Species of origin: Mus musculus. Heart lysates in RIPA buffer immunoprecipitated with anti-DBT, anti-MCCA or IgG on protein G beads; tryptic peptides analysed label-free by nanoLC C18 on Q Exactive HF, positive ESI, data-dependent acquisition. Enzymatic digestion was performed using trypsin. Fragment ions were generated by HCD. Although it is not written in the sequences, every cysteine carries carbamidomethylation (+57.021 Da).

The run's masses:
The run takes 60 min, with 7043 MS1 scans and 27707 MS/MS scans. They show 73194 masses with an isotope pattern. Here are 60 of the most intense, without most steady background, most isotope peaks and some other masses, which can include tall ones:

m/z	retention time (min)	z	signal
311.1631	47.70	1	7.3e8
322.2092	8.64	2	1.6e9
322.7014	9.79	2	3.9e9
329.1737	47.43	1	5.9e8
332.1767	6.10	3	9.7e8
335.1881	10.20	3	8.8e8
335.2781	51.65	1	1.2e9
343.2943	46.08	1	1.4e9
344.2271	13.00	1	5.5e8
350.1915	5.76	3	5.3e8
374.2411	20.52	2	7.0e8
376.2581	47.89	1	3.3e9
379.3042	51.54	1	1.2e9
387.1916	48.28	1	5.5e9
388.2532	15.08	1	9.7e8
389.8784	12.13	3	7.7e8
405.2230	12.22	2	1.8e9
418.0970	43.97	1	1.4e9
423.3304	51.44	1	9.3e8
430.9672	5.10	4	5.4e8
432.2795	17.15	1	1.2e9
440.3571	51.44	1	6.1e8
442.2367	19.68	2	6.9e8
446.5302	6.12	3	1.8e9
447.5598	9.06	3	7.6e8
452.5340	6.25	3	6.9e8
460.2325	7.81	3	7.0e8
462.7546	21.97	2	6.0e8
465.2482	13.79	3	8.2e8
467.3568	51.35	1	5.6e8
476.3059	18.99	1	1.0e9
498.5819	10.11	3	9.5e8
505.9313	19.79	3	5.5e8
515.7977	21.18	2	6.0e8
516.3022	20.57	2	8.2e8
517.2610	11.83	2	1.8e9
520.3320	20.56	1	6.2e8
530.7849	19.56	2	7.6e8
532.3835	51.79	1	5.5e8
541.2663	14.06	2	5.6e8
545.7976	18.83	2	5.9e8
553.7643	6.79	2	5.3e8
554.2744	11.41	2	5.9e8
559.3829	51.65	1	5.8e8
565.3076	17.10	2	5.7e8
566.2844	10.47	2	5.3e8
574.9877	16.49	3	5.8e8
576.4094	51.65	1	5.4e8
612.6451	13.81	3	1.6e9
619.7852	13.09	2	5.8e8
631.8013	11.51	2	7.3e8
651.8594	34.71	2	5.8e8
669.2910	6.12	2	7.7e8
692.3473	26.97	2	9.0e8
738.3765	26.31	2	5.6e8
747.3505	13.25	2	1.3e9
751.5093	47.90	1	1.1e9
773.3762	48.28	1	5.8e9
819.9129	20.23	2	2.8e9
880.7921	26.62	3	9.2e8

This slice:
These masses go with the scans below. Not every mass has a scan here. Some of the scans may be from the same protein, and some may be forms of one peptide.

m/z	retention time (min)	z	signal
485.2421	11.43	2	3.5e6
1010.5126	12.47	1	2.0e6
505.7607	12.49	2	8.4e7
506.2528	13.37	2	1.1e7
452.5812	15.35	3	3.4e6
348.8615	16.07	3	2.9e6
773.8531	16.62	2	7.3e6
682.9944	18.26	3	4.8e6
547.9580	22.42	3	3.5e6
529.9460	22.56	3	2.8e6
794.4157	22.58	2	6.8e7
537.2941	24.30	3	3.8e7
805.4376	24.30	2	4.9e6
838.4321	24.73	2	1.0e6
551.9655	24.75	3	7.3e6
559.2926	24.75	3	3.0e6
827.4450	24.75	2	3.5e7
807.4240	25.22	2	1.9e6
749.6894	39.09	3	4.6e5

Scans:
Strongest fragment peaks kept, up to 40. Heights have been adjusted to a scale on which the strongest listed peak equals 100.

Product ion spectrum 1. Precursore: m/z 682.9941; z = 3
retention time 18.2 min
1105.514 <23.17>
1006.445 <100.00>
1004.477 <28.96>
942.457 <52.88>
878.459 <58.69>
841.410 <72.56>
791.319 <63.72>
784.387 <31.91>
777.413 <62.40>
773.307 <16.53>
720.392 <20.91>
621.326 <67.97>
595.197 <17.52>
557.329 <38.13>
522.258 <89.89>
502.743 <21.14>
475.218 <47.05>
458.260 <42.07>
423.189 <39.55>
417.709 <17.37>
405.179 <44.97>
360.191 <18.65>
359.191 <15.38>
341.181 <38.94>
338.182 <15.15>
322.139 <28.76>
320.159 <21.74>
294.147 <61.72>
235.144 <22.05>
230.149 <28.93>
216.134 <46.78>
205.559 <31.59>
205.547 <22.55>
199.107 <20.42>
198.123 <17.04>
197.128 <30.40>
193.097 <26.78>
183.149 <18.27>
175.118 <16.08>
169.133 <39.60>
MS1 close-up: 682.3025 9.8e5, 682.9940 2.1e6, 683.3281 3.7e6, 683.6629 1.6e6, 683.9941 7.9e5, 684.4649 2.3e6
Proposed peptide: SKPVYDGGSDVTGYVVEM[Oxidation]K (firm, 99%)
Fragment matches:
1105.514 <23.17> (b11)
1006.445 <100.00> (b10)
1004.477 <28.96> (?)
942.457 <52.88> (y8)
878.459 <58.69> (y8-CH4SO)
841.410 <72.56> (y7)
791.319 <63.72> (?)
784.387 <31.91> (y6)
777.413 <62.40> (y7-CH4SO)
773.307 <16.53> (?)
720.392 <20.91> (y6-CH4SO)
621.326 <67.97> (y5)
595.197 <17.52> (?)
557.329 <38.13> (y5-CH4SO)
522.258 <89.89> (y4)
502.743 <21.14> (?)
475.218 <47.05> (internal PVYD)
458.260 <42.07> (y4-CH4SO)
423.189 <39.55> (y3)
417.709 <17.37> (?)
405.179 <44.97> (y3-H2O)
360.191 <18.65> (internal PVY)
359.191 <15.38> (y3-CH4SO)
341.181 <38.94> (?)
338.182 <15.15> (?)
322.139 <28.76> (internal TGY)
320.159 <21.74> (internal GYV)
294.147 <61.72> (y2)
235.144 <22.05> (?)
230.149 <28.93> (y2-CH4SO)
216.134 <46.78> (b2)
205.559 <31.59> (?)
205.547 <22.55> (?)
199.107 <20.42> (b2-NH3)
198.123 <17.04> (b2-H2O)
197.128 <30.40> (internal PV)
193.097 <26.78> (?)
183.149 <18.27> (?)
175.118 <16.08> (?)
169.133 <39.60> (internal PV-CO)

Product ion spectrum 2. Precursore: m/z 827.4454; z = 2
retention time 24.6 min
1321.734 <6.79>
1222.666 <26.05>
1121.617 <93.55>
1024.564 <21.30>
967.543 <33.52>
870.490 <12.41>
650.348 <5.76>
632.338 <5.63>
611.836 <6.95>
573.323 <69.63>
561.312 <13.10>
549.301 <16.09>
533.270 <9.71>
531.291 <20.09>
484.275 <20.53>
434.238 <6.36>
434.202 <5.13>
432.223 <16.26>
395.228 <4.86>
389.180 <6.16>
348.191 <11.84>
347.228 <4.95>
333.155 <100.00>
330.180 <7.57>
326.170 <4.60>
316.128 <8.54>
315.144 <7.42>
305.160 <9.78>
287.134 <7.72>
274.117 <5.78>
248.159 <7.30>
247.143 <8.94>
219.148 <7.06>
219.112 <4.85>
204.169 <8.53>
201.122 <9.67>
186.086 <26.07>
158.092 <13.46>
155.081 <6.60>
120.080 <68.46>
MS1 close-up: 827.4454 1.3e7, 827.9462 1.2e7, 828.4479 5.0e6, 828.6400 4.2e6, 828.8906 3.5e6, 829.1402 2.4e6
Proposed peptide: NAFVTPGPPSIPEVTK (firm, 99%)
Fragment matches:
1321.734 <6.79> (y13)
1222.666 <26.05> (y12)
1121.617 <93.55> (y11)
1024.564 <21.30> (y10)
967.543 <33.52> (y9)
870.490 <12.41> (y8)
650.348 <5.76> (?)
632.338 <5.63> (?)
611.836 <6.95> (y12++)
573.323 <69.63> (y5)
561.312 <13.10> (y11++)
549.301 <16.09> (internal PGPPSI)
533.270 <9.71> (b5)
531.291 <20.09> (?)
484.275 <20.53> (y9++)
434.238 <6.36> (?)
434.202 <5.13> (?)
432.223 <16.26> (b4)
395.228 <4.86> (internal PPSI)
389.180 <6.16> (?)
348.191 <11.84> (internal FVT)
347.228 <4.95> (y3)
333.155 <100.00> (b3)
330.180 <7.57> (internal FVT-H2O)
326.170 <4.60> (internal PEV)
316.128 <8.54> (b3-NH3)
315.144 <7.42> (b3-H2O)
305.160 <9.78> (a3)
287.134 <7.72> (?)
274.117 <5.78> (?)
248.159 <7.30> (y2)
247.143 <8.94> (internal FV)
219.148 <7.06> (internal FV-CO)
219.112 <4.85> (internal AF)
204.169 <8.53> (?)
201.122 <9.67> (internal VT)
186.086 <26.07> (b2)
158.092 <13.46> (a2)
155.081 <6.60> (internal PG)
120.080 <68.46> (Imm-F)

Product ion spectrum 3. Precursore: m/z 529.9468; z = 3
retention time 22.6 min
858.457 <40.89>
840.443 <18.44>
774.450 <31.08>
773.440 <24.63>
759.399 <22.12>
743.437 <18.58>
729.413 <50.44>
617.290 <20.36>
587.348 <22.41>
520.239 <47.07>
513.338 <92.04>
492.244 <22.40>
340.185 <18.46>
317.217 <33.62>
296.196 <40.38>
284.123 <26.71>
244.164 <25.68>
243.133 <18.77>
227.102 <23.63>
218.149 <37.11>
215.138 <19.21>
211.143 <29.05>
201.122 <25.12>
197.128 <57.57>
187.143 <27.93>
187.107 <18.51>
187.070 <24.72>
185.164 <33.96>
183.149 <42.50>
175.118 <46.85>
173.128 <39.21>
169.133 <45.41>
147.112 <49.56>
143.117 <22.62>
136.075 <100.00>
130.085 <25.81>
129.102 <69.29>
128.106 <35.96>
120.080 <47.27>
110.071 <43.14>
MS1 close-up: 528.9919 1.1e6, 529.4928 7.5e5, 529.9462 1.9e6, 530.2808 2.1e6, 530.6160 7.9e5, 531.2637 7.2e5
Proposed peptide: YGIGEPLESEPVVAK (firm, 99%)
Fragment matches:
858.457 <40.89> (y8)
840.443 <18.44> (y8-H2O)
774.450 <31.08> (?)
773.440 <24.63> (?)
759.399 <22.12> (?)
743.437 <18.58> (?)
729.413 <50.44> (y7)
617.290 <20.36> (b6)
587.348 <22.41> (?)
520.239 <47.07> (b5)
513.338 <92.04> (y5)
492.244 <22.40> (a5)
340.185 <18.46> (internal EPL)
317.217 <33.62> (y3)
296.196 <40.38> (internal PVV)
284.123 <26.71> (internal GEP)
244.164 <25.68> (?)
243.133 <18.77> (?)
227.102 <23.63> (?)
218.149 <37.11> (y2)
215.138 <19.21> (?)
211.143 <29.05> (?)
201.122 <25.12> (y2-NH3)
197.128 <57.57> (?)
187.143 <27.93> (?)
187.107 <18.51> (?)
187.070 <24.72> (?)
185.164 <33.96> (?)
183.149 <42.50> (?)
175.118 <46.85> (?)
173.128 <39.21> (?)
169.133 <45.41> (?)
147.112 <49.56> (y1)
143.117 <22.62> (?)
136.075 <100.00> (Imm-Y)
130.085 <25.81> (y1-NH3)
129.102 <69.29> (y1-H2O)
128.106 <35.96> (?)
120.080 <47.27> (?)
110.071 <43.14> (?)

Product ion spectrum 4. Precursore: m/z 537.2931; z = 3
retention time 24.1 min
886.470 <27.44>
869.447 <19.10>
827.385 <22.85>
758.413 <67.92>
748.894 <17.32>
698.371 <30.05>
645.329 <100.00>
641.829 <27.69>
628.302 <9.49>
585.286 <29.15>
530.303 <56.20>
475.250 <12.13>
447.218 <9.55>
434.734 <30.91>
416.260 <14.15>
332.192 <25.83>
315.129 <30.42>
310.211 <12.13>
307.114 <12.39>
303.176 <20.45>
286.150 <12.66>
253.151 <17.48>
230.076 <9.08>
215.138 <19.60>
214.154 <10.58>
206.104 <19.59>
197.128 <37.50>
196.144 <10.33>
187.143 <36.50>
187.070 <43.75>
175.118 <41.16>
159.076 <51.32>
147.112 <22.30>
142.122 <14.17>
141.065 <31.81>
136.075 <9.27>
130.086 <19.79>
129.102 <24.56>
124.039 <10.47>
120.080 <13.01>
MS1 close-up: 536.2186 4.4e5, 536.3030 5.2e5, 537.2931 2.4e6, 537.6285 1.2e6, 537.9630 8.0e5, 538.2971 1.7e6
Proposed peptide: ITLLWRPPADDGGAK (firm, 99%)
Fragment matches:
886.470 <27.44> (?)
869.447 <19.10> (?)
827.385 <22.85> (y9)
758.413 <67.92> (?)
748.894 <17.32> (y14++)
698.371 <30.05> (y13++)
645.329 <100.00> (?)
641.829 <27.69> (y12++)
628.302 <9.49> (?)
585.286 <29.15> (y11++)
530.303 <56.20> (?)
475.250 <12.13> (?)
447.218 <9.55> (y5)
434.734 <30.91> (?)
416.260 <14.15> (?)
332.192 <25.83> (y4)
315.129 <30.42> (?)
310.211 <12.13> (b3-H2O)
307.114 <12.39> (?)
303.176 <20.45> (?)
286.150 <12.66> (?)
253.151 <17.48> (?)
230.076 <9.08> (internal DGG)
215.138 <19.60> (b2)
214.154 <10.58> (?)
206.104 <19.59> (?)
197.128 <37.50> (b2-H2O)
196.144 <10.33> (?)
187.143 <36.50> (a2)
187.070 <43.75> (?)
175.118 <41.16> (?)
159.076 <51.32> (?)
147.112 <22.30> (y1)
142.122 <14.17> (?)
141.065 <31.81> (?)
136.075 <9.27> (?)
130.086 <19.79> (y1-NH3)
129.102 <24.56> (y1-H2O)
124.039 <10.47> (?)
120.080 <13.01> (?)

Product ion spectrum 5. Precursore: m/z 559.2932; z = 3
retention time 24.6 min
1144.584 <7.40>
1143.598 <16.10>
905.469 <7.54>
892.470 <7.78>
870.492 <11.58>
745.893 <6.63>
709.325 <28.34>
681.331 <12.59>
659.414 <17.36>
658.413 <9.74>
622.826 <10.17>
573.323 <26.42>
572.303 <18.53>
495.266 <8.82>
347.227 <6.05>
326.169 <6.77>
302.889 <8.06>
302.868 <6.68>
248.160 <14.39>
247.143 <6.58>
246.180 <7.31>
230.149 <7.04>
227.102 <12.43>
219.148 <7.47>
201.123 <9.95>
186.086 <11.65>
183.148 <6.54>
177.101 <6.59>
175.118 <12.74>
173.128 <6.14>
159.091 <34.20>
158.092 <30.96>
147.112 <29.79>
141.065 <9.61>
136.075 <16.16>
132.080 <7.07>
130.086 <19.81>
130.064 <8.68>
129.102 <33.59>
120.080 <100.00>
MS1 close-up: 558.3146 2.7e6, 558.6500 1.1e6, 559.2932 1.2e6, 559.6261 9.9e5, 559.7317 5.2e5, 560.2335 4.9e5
Compared with scan 2, the neutral mass is about 21.98 Da heavier. The peaks in common include scan 2's b2, y2 and y3. Shifted by that mass, divided by the ion's charge: that scan's y8 to 892.470, y9++ to 495.266, y11 to 1143.598, y11++ to 572.303, y12++ to 622.826.
Proposed peptide: NAFVTPGPPSIPEVTK and a sodium ion in place of a proton (+21.982 Da), position not fixed by the fragments (good, 90%)
Fragment matches:
1144.584 <7.40> (?)
1143.598 <16.10> (y11)
905.469 <7.54> (?)
892.470 <7.78> (y8)
870.492 <11.58> (?)
745.893 <6.63> (y14++)
709.325 <28.34> (?)
681.331 <12.59> (?)
659.414 <17.36> (?)
658.413 <9.74> (?)
622.826 <10.17> (y12++)
573.323 <26.42> (?)
572.303 <18.53> (y11++)
495.266 <8.82> (y9++)
347.227 <6.05> (y3)
326.169 <6.77> (?)
302.889 <8.06> (?)
302.868 <6.68> (?)
248.160 <14.39> (y2)
247.143 <6.58> (internal FV)
246.180 <7.31> (?)
230.149 <7.04> (y2-H2O)
227.102 <12.43> (?)
219.148 <7.47> (internal FV-CO)
201.123 <9.95> (internal VT)
186.086 <11.65> (b2)
183.148 <6.54> (?)
177.101 <6.59> (?)
175.118 <12.74> (?)
173.128 <6.14> (internal VT-CO)
159.091 <34.20> (?)
158.092 <30.96> (a2)
147.112 <29.79> (y1)
141.065 <9.61> (?)
136.075 <16.16> (?)
132.080 <7.07> (?)
130.086 <19.81> (y1-NH3)
130.064 <8.68> (?)
129.102 <33.59> (y1-H2O)
120.080 <100.00> (Imm-F)

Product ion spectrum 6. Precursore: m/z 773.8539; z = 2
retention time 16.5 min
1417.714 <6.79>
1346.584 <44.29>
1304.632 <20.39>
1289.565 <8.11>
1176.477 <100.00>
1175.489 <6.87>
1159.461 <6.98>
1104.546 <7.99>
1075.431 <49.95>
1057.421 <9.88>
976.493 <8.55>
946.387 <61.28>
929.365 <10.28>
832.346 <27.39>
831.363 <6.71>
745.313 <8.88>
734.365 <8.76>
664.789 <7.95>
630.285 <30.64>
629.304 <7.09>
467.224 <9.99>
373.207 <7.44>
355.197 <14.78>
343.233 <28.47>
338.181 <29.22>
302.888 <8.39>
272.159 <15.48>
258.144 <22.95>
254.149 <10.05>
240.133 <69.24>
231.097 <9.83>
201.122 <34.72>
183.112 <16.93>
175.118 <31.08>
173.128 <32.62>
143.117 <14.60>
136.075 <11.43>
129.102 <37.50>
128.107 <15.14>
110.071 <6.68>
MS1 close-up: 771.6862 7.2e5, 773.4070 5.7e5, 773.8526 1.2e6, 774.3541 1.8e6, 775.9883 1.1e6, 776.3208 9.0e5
Proposed peptide: VTGLTENSDYQ[Deamidated]YR (firm, 99%)
Fragment matches:
1417.714 <6.79> (?)
1346.584 <44.29> (y11)
1304.632 <20.39> (?)
1289.565 <8.11> (y10)
1176.477 <100.00> (y9)
1175.489 <6.87> (?)
1159.461 <6.98> (y9-NH3)
1104.546 <7.99> (?)
1075.431 <49.95> (y8)
1057.421 <9.88> (y8-H2O)
976.493 <8.55> (?)
946.387 <61.28> (y7)
929.365 <10.28> (y7-NH3)
832.346 <27.39> (y6)
831.363 <6.71> (?)
745.313 <8.88> (y5)
734.365 <8.76> (?)
664.789 <7.95> (y11-H2O++)
630.285 <30.64> (y4)
629.304 <7.09> (?)
467.224 <9.99> (y3)
373.207 <7.44> (internal TGLT)
355.197 <14.78> (?)
343.233 <28.47> (?)
338.181 <29.22> (y2)
302.888 <8.39> (?)
272.159 <15.48> (internal TGL)
258.144 <22.95> (b3)
254.149 <10.05> (internal TGL-H2O)
240.133 <69.24> (b3-H2O)
231.097 <9.83> (internal TE)
201.122 <34.72> (b2)
183.112 <16.93> (b2-H2O)
175.118 <31.08> (y1)
173.128 <32.62> (a2)
143.117 <14.60> (?)
136.075 <11.43> (Imm-Y)
129.102 <37.50> (?)
128.107 <15.14> (?)
110.071 <6.68> (?)

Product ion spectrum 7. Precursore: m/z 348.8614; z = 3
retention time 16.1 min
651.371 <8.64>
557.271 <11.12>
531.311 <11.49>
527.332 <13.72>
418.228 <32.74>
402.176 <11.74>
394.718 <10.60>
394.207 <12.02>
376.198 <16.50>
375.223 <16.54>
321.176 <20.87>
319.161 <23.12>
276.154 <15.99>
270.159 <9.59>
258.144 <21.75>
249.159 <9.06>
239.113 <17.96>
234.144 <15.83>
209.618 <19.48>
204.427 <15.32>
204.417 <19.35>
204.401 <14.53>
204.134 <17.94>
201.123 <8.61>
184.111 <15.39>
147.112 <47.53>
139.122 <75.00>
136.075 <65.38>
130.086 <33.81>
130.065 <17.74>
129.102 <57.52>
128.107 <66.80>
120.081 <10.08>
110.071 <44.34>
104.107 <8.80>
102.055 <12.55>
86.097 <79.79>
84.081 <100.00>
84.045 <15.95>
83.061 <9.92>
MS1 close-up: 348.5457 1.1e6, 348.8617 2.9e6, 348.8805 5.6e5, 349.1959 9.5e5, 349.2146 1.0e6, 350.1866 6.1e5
Proposed peptide: [Acetyl]-ITHYIVEK (good, 85%)
Fragment matches:
651.371 <8.64> (y5)
557.271 <11.12> (b4)
531.311 <11.49> (?)
527.332 <13.72> (?)
418.228 <32.74> (?)
402.176 <11.74> (internal THY)
394.718 <10.60> (y6++)
394.207 <12.02> (b3)
376.198 <16.50> (b3-H2O)
375.223 <16.54> (y3)
321.176 <20.87> (?)
319.161 <23.12> (?)
276.154 <15.99> (y2)
270.159 <9.59> (?)
258.144 <21.75> (y2-H2O)
249.159 <9.06> (?)
239.113 <17.96> (internal TH)
234.144 <15.83> (?)
209.618 <19.48> (?)
204.427 <15.32> (?)
204.417 <19.35> (?)
204.401 <14.53> (?)
204.134 <17.94> (?)
201.123 <8.61> (?)
184.111 <15.39> (?)
147.112 <47.53> (y1)
139.122 <75.00> (?)
136.075 <65.38> (Imm-Y)
130.086 <33.81> (y1-NH3)
130.065 <17.74> (?)
129.102 <57.52> (y1-H2O)
128.107 <66.80> (a1)
120.081 <10.08> (?)
110.071 <44.34> (Imm-H)
104.107 <8.80> (?)
102.055 <12.55> (Imm-E)
86.097 <79.79> (Imm-L/I)
84.081 <100.00> (Imm-K-NH3)
84.045 <15.95> (Imm-E-H2O)
83.061 <9.92> (?)

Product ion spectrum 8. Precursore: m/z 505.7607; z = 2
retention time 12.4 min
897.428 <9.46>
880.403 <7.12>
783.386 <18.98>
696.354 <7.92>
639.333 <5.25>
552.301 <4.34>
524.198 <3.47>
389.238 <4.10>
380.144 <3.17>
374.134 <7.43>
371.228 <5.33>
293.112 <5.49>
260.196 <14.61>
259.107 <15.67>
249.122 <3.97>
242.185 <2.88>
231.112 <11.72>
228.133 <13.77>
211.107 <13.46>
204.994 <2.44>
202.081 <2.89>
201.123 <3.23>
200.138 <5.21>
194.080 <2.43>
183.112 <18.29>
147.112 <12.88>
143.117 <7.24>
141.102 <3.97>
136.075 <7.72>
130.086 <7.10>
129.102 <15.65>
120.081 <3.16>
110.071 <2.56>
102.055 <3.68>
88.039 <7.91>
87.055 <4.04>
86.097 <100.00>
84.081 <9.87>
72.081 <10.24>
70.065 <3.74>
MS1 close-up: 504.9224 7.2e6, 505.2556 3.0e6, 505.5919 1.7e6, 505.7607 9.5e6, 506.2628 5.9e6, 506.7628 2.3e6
Proposed peptide: LNSGSYELK (firm, 99%)
Fragment matches:
897.428 <9.46> (y8)
880.403 <7.12> (y8-NH3)
783.386 <18.98> (y7)
696.354 <7.92> (y6)
639.333 <5.25> (y5)
552.301 <4.34> (y4)
524.198 <3.47> (?)
389.238 <4.10> (y3)
380.144 <3.17> (internal SYE)
374.134 <7.43> (?)
371.228 <5.33> (y3-H2O)
293.112 <5.49> (internal YE)
260.196 <14.61> (y2)
259.107 <15.67> (?)
249.122 <3.97> (?)
242.185 <2.88> (y2-H2O)
231.112 <11.72> (?)
228.133 <13.77> (b2)
211.107 <13.46> (b2-NH3)
204.994 <2.44> (?)
202.081 <2.89> (internal NS)
201.123 <3.23> (?)
200.138 <5.21> (a2)
194.080 <2.43> (?)
183.112 <18.29> (?)
147.112 <12.88> (y1)
143.117 <7.24> (?)
141.102 <3.97> (?)
136.075 <7.72> (Imm-Y)
130.086 <7.10> (y1-NH3)
129.102 <15.65> (y1-H2O)
120.081 <3.16> (?)
110.071 <2.56> (?)
102.055 <3.68> (Imm-E)
88.039 <7.91> (?)
87.055 <4.04> (Imm-N)
86.097 <100.00> (Imm-L/I)
84.081 <9.87> (Imm-K-NH3)
72.081 <10.24> (?)
70.065 <3.74> (?)

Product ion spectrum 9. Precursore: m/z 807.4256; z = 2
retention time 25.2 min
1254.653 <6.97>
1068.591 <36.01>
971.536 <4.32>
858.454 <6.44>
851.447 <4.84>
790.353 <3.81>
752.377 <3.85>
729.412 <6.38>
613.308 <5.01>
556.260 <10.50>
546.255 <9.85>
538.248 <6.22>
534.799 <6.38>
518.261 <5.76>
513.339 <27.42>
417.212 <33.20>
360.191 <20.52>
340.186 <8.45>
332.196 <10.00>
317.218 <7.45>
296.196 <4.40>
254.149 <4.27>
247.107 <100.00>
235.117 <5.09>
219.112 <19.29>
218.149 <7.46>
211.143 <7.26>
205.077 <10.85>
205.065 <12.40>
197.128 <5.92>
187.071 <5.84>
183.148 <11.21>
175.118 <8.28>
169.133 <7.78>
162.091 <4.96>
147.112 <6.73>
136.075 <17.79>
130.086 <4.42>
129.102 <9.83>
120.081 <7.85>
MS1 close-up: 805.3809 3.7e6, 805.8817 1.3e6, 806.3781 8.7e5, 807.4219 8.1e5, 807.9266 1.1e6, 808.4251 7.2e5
Relative to scan 3, this peptide measures about 26.02 Da heavier. Shared peaks include scan 3's y1, y2, y3, y5, y7 and y8. Moved by the same mass: that scan's b5 to 546.255.
Proposed peptide: [Delta:H(2)C(2)]-YGIGEPLESEPVVAK (good, 85%)
Fragment matches:
1254.653 <6.97> (y12)
1068.591 <36.01> (y10)
971.536 <4.32> (y9)
858.454 <6.44> (y8)
851.447 <4.84> (?)
790.353 <3.81> (?)
752.377 <3.85> (?)
729.412 <6.38> (y7)
613.308 <5.01> (?)
556.260 <10.50> (internal PLESE)
546.255 <9.85> (b5)
538.248 <6.22> (?)
534.799 <6.38> (y10++)
518.261 <5.76> (a5)
513.339 <27.42> (y5)
417.212 <33.20> (b4)
360.191 <20.52> (b3)
340.186 <8.45> (internal EPL)
332.196 <10.00> (a3)
317.218 <7.45> (y3)
296.196 <4.40> (internal PVV)
254.149 <4.27> (?)
247.107 <100.00> (b2)
235.117 <5.09> (?)
219.112 <19.29> (a2)
218.149 <7.46> (y2)
211.143 <7.26> (internal PL)
205.077 <10.85> (?)
205.065 <12.40> (?)
197.128 <5.92> (internal PV)
187.071 <5.84> (internal GE)
183.148 <11.21> (internal PL-CO)
175.118 <8.28> (?)
169.133 <7.78> (internal PV-CO)
162.091 <4.96> (a1)
147.112 <6.73> (y1)
136.075 <17.79> (Imm-Y)
130.086 <4.42> (y1-NH3)
129.102 <9.83> (y1-H2O)
120.081 <7.85> (?)

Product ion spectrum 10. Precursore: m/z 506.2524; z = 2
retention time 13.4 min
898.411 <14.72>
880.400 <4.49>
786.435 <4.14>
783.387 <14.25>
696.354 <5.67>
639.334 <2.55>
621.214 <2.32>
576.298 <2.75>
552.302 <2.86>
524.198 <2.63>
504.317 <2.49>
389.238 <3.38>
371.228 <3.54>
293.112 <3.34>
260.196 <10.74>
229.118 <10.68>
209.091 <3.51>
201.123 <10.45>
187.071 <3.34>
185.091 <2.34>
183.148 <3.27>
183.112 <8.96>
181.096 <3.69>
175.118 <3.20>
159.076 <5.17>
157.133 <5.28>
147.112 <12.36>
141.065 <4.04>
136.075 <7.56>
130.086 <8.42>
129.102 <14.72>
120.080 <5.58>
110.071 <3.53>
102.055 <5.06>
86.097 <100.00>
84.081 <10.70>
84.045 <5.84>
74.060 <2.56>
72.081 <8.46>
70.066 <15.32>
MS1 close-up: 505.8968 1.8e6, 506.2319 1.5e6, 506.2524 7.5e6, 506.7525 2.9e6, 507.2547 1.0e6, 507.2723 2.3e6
Relative to scan 8, the neutral mass is about 0.98 Da heavier. The peaks in common include that scan's y1, y2, y3, y4, y5, y6 and y7. Moved by the same mass: that scan's b2 to 229.118, y8 to 898.411.
Proposed peptide: LN[Deamidated]SGSYELK (firm, 99%)
Fragment matches:
898.411 <14.72> (y8)
880.400 <4.49> (y8-H2O)
786.435 <4.14> (?)
783.387 <14.25> (y7)
696.354 <5.67> (y6)
639.334 <2.55> (y5)
621.214 <2.32> (?)
576.298 <2.75> (?)
552.302 <2.86> (y4)
524.198 <2.63> (?)
504.317 <2.49> (?)
389.238 <3.38> (y3)
371.228 <3.54> (y3-H2O)
293.112 <3.34> (internal YE)
260.196 <10.74> (y2)
229.118 <10.68> (b2)
209.091 <3.51> (?)
201.123 <10.45> (a2)
187.071 <3.34> (?)
185.091 <2.34> (?)
183.148 <3.27> (?)
183.112 <8.96> (?)
181.096 <3.69> (?)
175.118 <3.20> (?)
159.076 <5.17> (?)
157.133 <5.28> (?)
147.112 <12.36> (y1)
141.065 <4.04> (?)
136.075 <7.56> (Imm-Y)
130.086 <8.42> (y1-NH3)
129.102 <14.72> (y1-H2O)
120.080 <5.58> (?)
110.071 <3.53> (?)
102.055 <5.06> (Imm-E)
86.097 <100.00> (Imm-L/I)
84.081 <10.70> (Imm-K-NH3)
84.045 <5.84> (Imm-E-H2O)
74.060 <2.56> (?)
72.081 <8.46> (?)
70.066 <15.32> (?)

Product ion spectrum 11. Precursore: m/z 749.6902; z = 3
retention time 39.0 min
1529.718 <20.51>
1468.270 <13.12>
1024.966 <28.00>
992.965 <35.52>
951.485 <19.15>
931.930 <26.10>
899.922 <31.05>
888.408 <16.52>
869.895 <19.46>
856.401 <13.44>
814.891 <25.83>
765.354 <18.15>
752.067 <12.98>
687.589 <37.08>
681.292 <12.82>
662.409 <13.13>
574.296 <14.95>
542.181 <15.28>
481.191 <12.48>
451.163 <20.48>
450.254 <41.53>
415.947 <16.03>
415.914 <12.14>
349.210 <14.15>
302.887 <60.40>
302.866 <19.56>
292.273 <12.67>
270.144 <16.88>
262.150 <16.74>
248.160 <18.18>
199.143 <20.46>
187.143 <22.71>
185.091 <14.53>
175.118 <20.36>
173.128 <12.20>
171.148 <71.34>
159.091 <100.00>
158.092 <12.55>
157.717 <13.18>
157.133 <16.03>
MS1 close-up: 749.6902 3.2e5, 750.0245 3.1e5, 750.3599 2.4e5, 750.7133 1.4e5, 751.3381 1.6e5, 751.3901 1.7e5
Proposed peptide: VVWSM[Oxidation]VAENLEECIVTTTK plus a sodium ion in place of a proton (+21.982 Da), site not determined (good, 90%)
Fragment matches:
1529.718 <20.51> (y13)
1468.270 <13.12> (?)
1024.966 <28.00> (y17++)
992.965 <35.52> (y17-CH4SO++)
951.485 <19.15> (y8)
931.930 <26.10> (y16++)
899.922 <31.05> (y16-CH4SO++)
888.408 <16.52> (y15++)
869.895 <19.46> (?)
856.401 <13.44> (?)
814.891 <25.83> (y14++)
765.354 <18.15> (y13++)
752.067 <12.98> (?)
687.589 <37.08> (?)
681.292 <12.82> (?)
662.409 <13.13> (y6)
574.296 <14.95> (?)
542.181 <15.28> (?)
481.191 <12.48> (?)
451.163 <20.48> (?)
450.254 <41.53> (y4)
415.947 <16.03> (?)
415.914 <12.14> (?)
349.210 <14.15> (y3)
302.887 <60.40> (?)
302.866 <19.56> (?)
292.273 <12.67> (?)
270.144 <16.88> (?)
262.150 <16.74> (?)
248.160 <18.18> (y2)
199.143 <20.46> (b2)
187.143 <22.71> (?)
185.091 <14.53> (?)
175.118 <20.36> (?)
173.128 <12.20> (?)
171.148 <71.34> (a2)
159.091 <100.00> (Imm-W)
158.092 <12.55> (?)
157.717 <13.18> (?)
157.133 <16.03> (?)

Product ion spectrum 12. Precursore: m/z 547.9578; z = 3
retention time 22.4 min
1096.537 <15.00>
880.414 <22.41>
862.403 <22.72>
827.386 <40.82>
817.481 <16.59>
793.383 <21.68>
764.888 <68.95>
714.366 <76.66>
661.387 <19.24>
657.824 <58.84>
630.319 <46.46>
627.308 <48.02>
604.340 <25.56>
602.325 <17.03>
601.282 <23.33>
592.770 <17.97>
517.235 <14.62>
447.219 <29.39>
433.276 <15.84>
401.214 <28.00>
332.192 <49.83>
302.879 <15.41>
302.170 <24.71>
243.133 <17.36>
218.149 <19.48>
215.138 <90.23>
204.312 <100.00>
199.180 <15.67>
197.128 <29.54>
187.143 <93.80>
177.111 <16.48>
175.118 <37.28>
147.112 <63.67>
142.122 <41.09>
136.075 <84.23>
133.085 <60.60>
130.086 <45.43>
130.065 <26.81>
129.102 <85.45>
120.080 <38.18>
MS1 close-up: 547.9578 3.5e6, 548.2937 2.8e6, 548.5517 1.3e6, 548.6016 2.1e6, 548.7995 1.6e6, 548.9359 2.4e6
Compared with scan 4, the neutral mass is about 31.99 Da heavier. The peaks in common include scan 4's b2, y1, y4, y5 and y9. Moved by the same mass, divided by the ion's charge: scan 4's y11++ to 601.282, y12++ to 657.824, y13++ to 714.366, y14++ to 764.888.
Proposed peptide: ITLLW[Dioxidation]RPPADDGGAK (good, 85%)
Fragment matches:
1096.537 <15.00> (?)
880.414 <22.41> (?)
862.403 <22.72> (?)
827.386 <40.82> (y9)
817.481 <16.59> (?)
793.383 <21.68> (?)
764.888 <68.95> (y14++)
714.366 <76.66> (y13++)
661.387 <19.24> (?)
657.824 <58.84> (y12++)
630.319 <46.46> (?)
627.308 <48.02> (?)
604.340 <25.56> (?)
602.325 <17.03> (?)
601.282 <23.33> (y11++)
592.770 <17.97> (y11-NH3++)
517.235 <14.62> (?)
447.219 <29.39> (y5)
433.276 <15.84> (?)
401.214 <28.00> (?)
332.192 <49.83> (y4)
302.879 <15.41> (?)
302.170 <24.71> (?)
243.133 <17.36> (?)
218.149 <19.48> (y2)
215.138 <90.23> (b2)
204.312 <100.00> (?)
199.180 <15.67> (?)
197.128 <29.54> (b2-H2O)
187.143 <93.80> (a2)
177.111 <16.48> (?)
175.118 <37.28> (?)
147.112 <63.67> (y1)
142.122 <41.09> (?)
136.075 <84.23> (?)
133.085 <60.60> (?)
130.086 <45.43> (y1-NH3)
130.065 <26.81> (?)
129.102 <85.45> (y1-H2O)
120.080 <38.18> (?)

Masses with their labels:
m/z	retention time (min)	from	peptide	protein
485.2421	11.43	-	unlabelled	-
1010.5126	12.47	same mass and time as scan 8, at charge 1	LNSGSYELK	Ttn
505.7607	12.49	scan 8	LNSGSYELK	Ttn
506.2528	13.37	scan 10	LN[Deamidated]SGSYELK	Ttn
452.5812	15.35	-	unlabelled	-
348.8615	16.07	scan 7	[Acetyl]-ITHYIVEK	Ttn
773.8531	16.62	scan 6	VTGLTENSDYQ[Deamidated]YR	Ttn
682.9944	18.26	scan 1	SKPVYDGGSDVTGYVVEM[Oxidation]K	Ttn
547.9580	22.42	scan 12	ITLLW[Dioxidation]RPPADDGGAK	Ttn
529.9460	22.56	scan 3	YGIGEPLESEPVVAK	Ttn
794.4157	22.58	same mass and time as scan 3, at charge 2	YGIGEPLESEPVVAK	Ttn
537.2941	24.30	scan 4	ITLLWRPPADDGGAK	Ttn
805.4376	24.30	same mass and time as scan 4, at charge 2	ITLLWRPPADDGGAK	Ttn
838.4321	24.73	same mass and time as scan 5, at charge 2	NAFVTPGPPSIPEVTK, carrying a sodium ion in place of a proton (+21.982 Da) at an undetermined site	Ttn
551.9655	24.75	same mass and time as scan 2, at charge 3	NAFVTPGPPSIPEVTK	Ttn
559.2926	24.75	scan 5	NAFVTPGPPSIPEVTK and a sodium ion in place of a proton (+21.982 Da), position not fixed by the fragments	Ttn
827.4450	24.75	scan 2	NAFVTPGPPSIPEVTK	Ttn
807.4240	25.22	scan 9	[Delta:H(2)C(2)]-YGIGEPLESEPVVAK	Ttn
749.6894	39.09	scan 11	VVWSM[Oxidation]VAENLEECIVTTTK with a sodium ion in place of a proton (+21.982 Da); the site is not settled	Ttn

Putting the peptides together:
- Scans 1, 2, 3, 4, 5, 6, 7, 8, 9, 10, 11 and 12: 8 peptides of Titin (Ttn, A2ASS6). These scans cover residues 28727-28735, 28772-28794, 28800-28818, 28835-28865, 28916-28928 and 28977-28995 of its 35213 residues.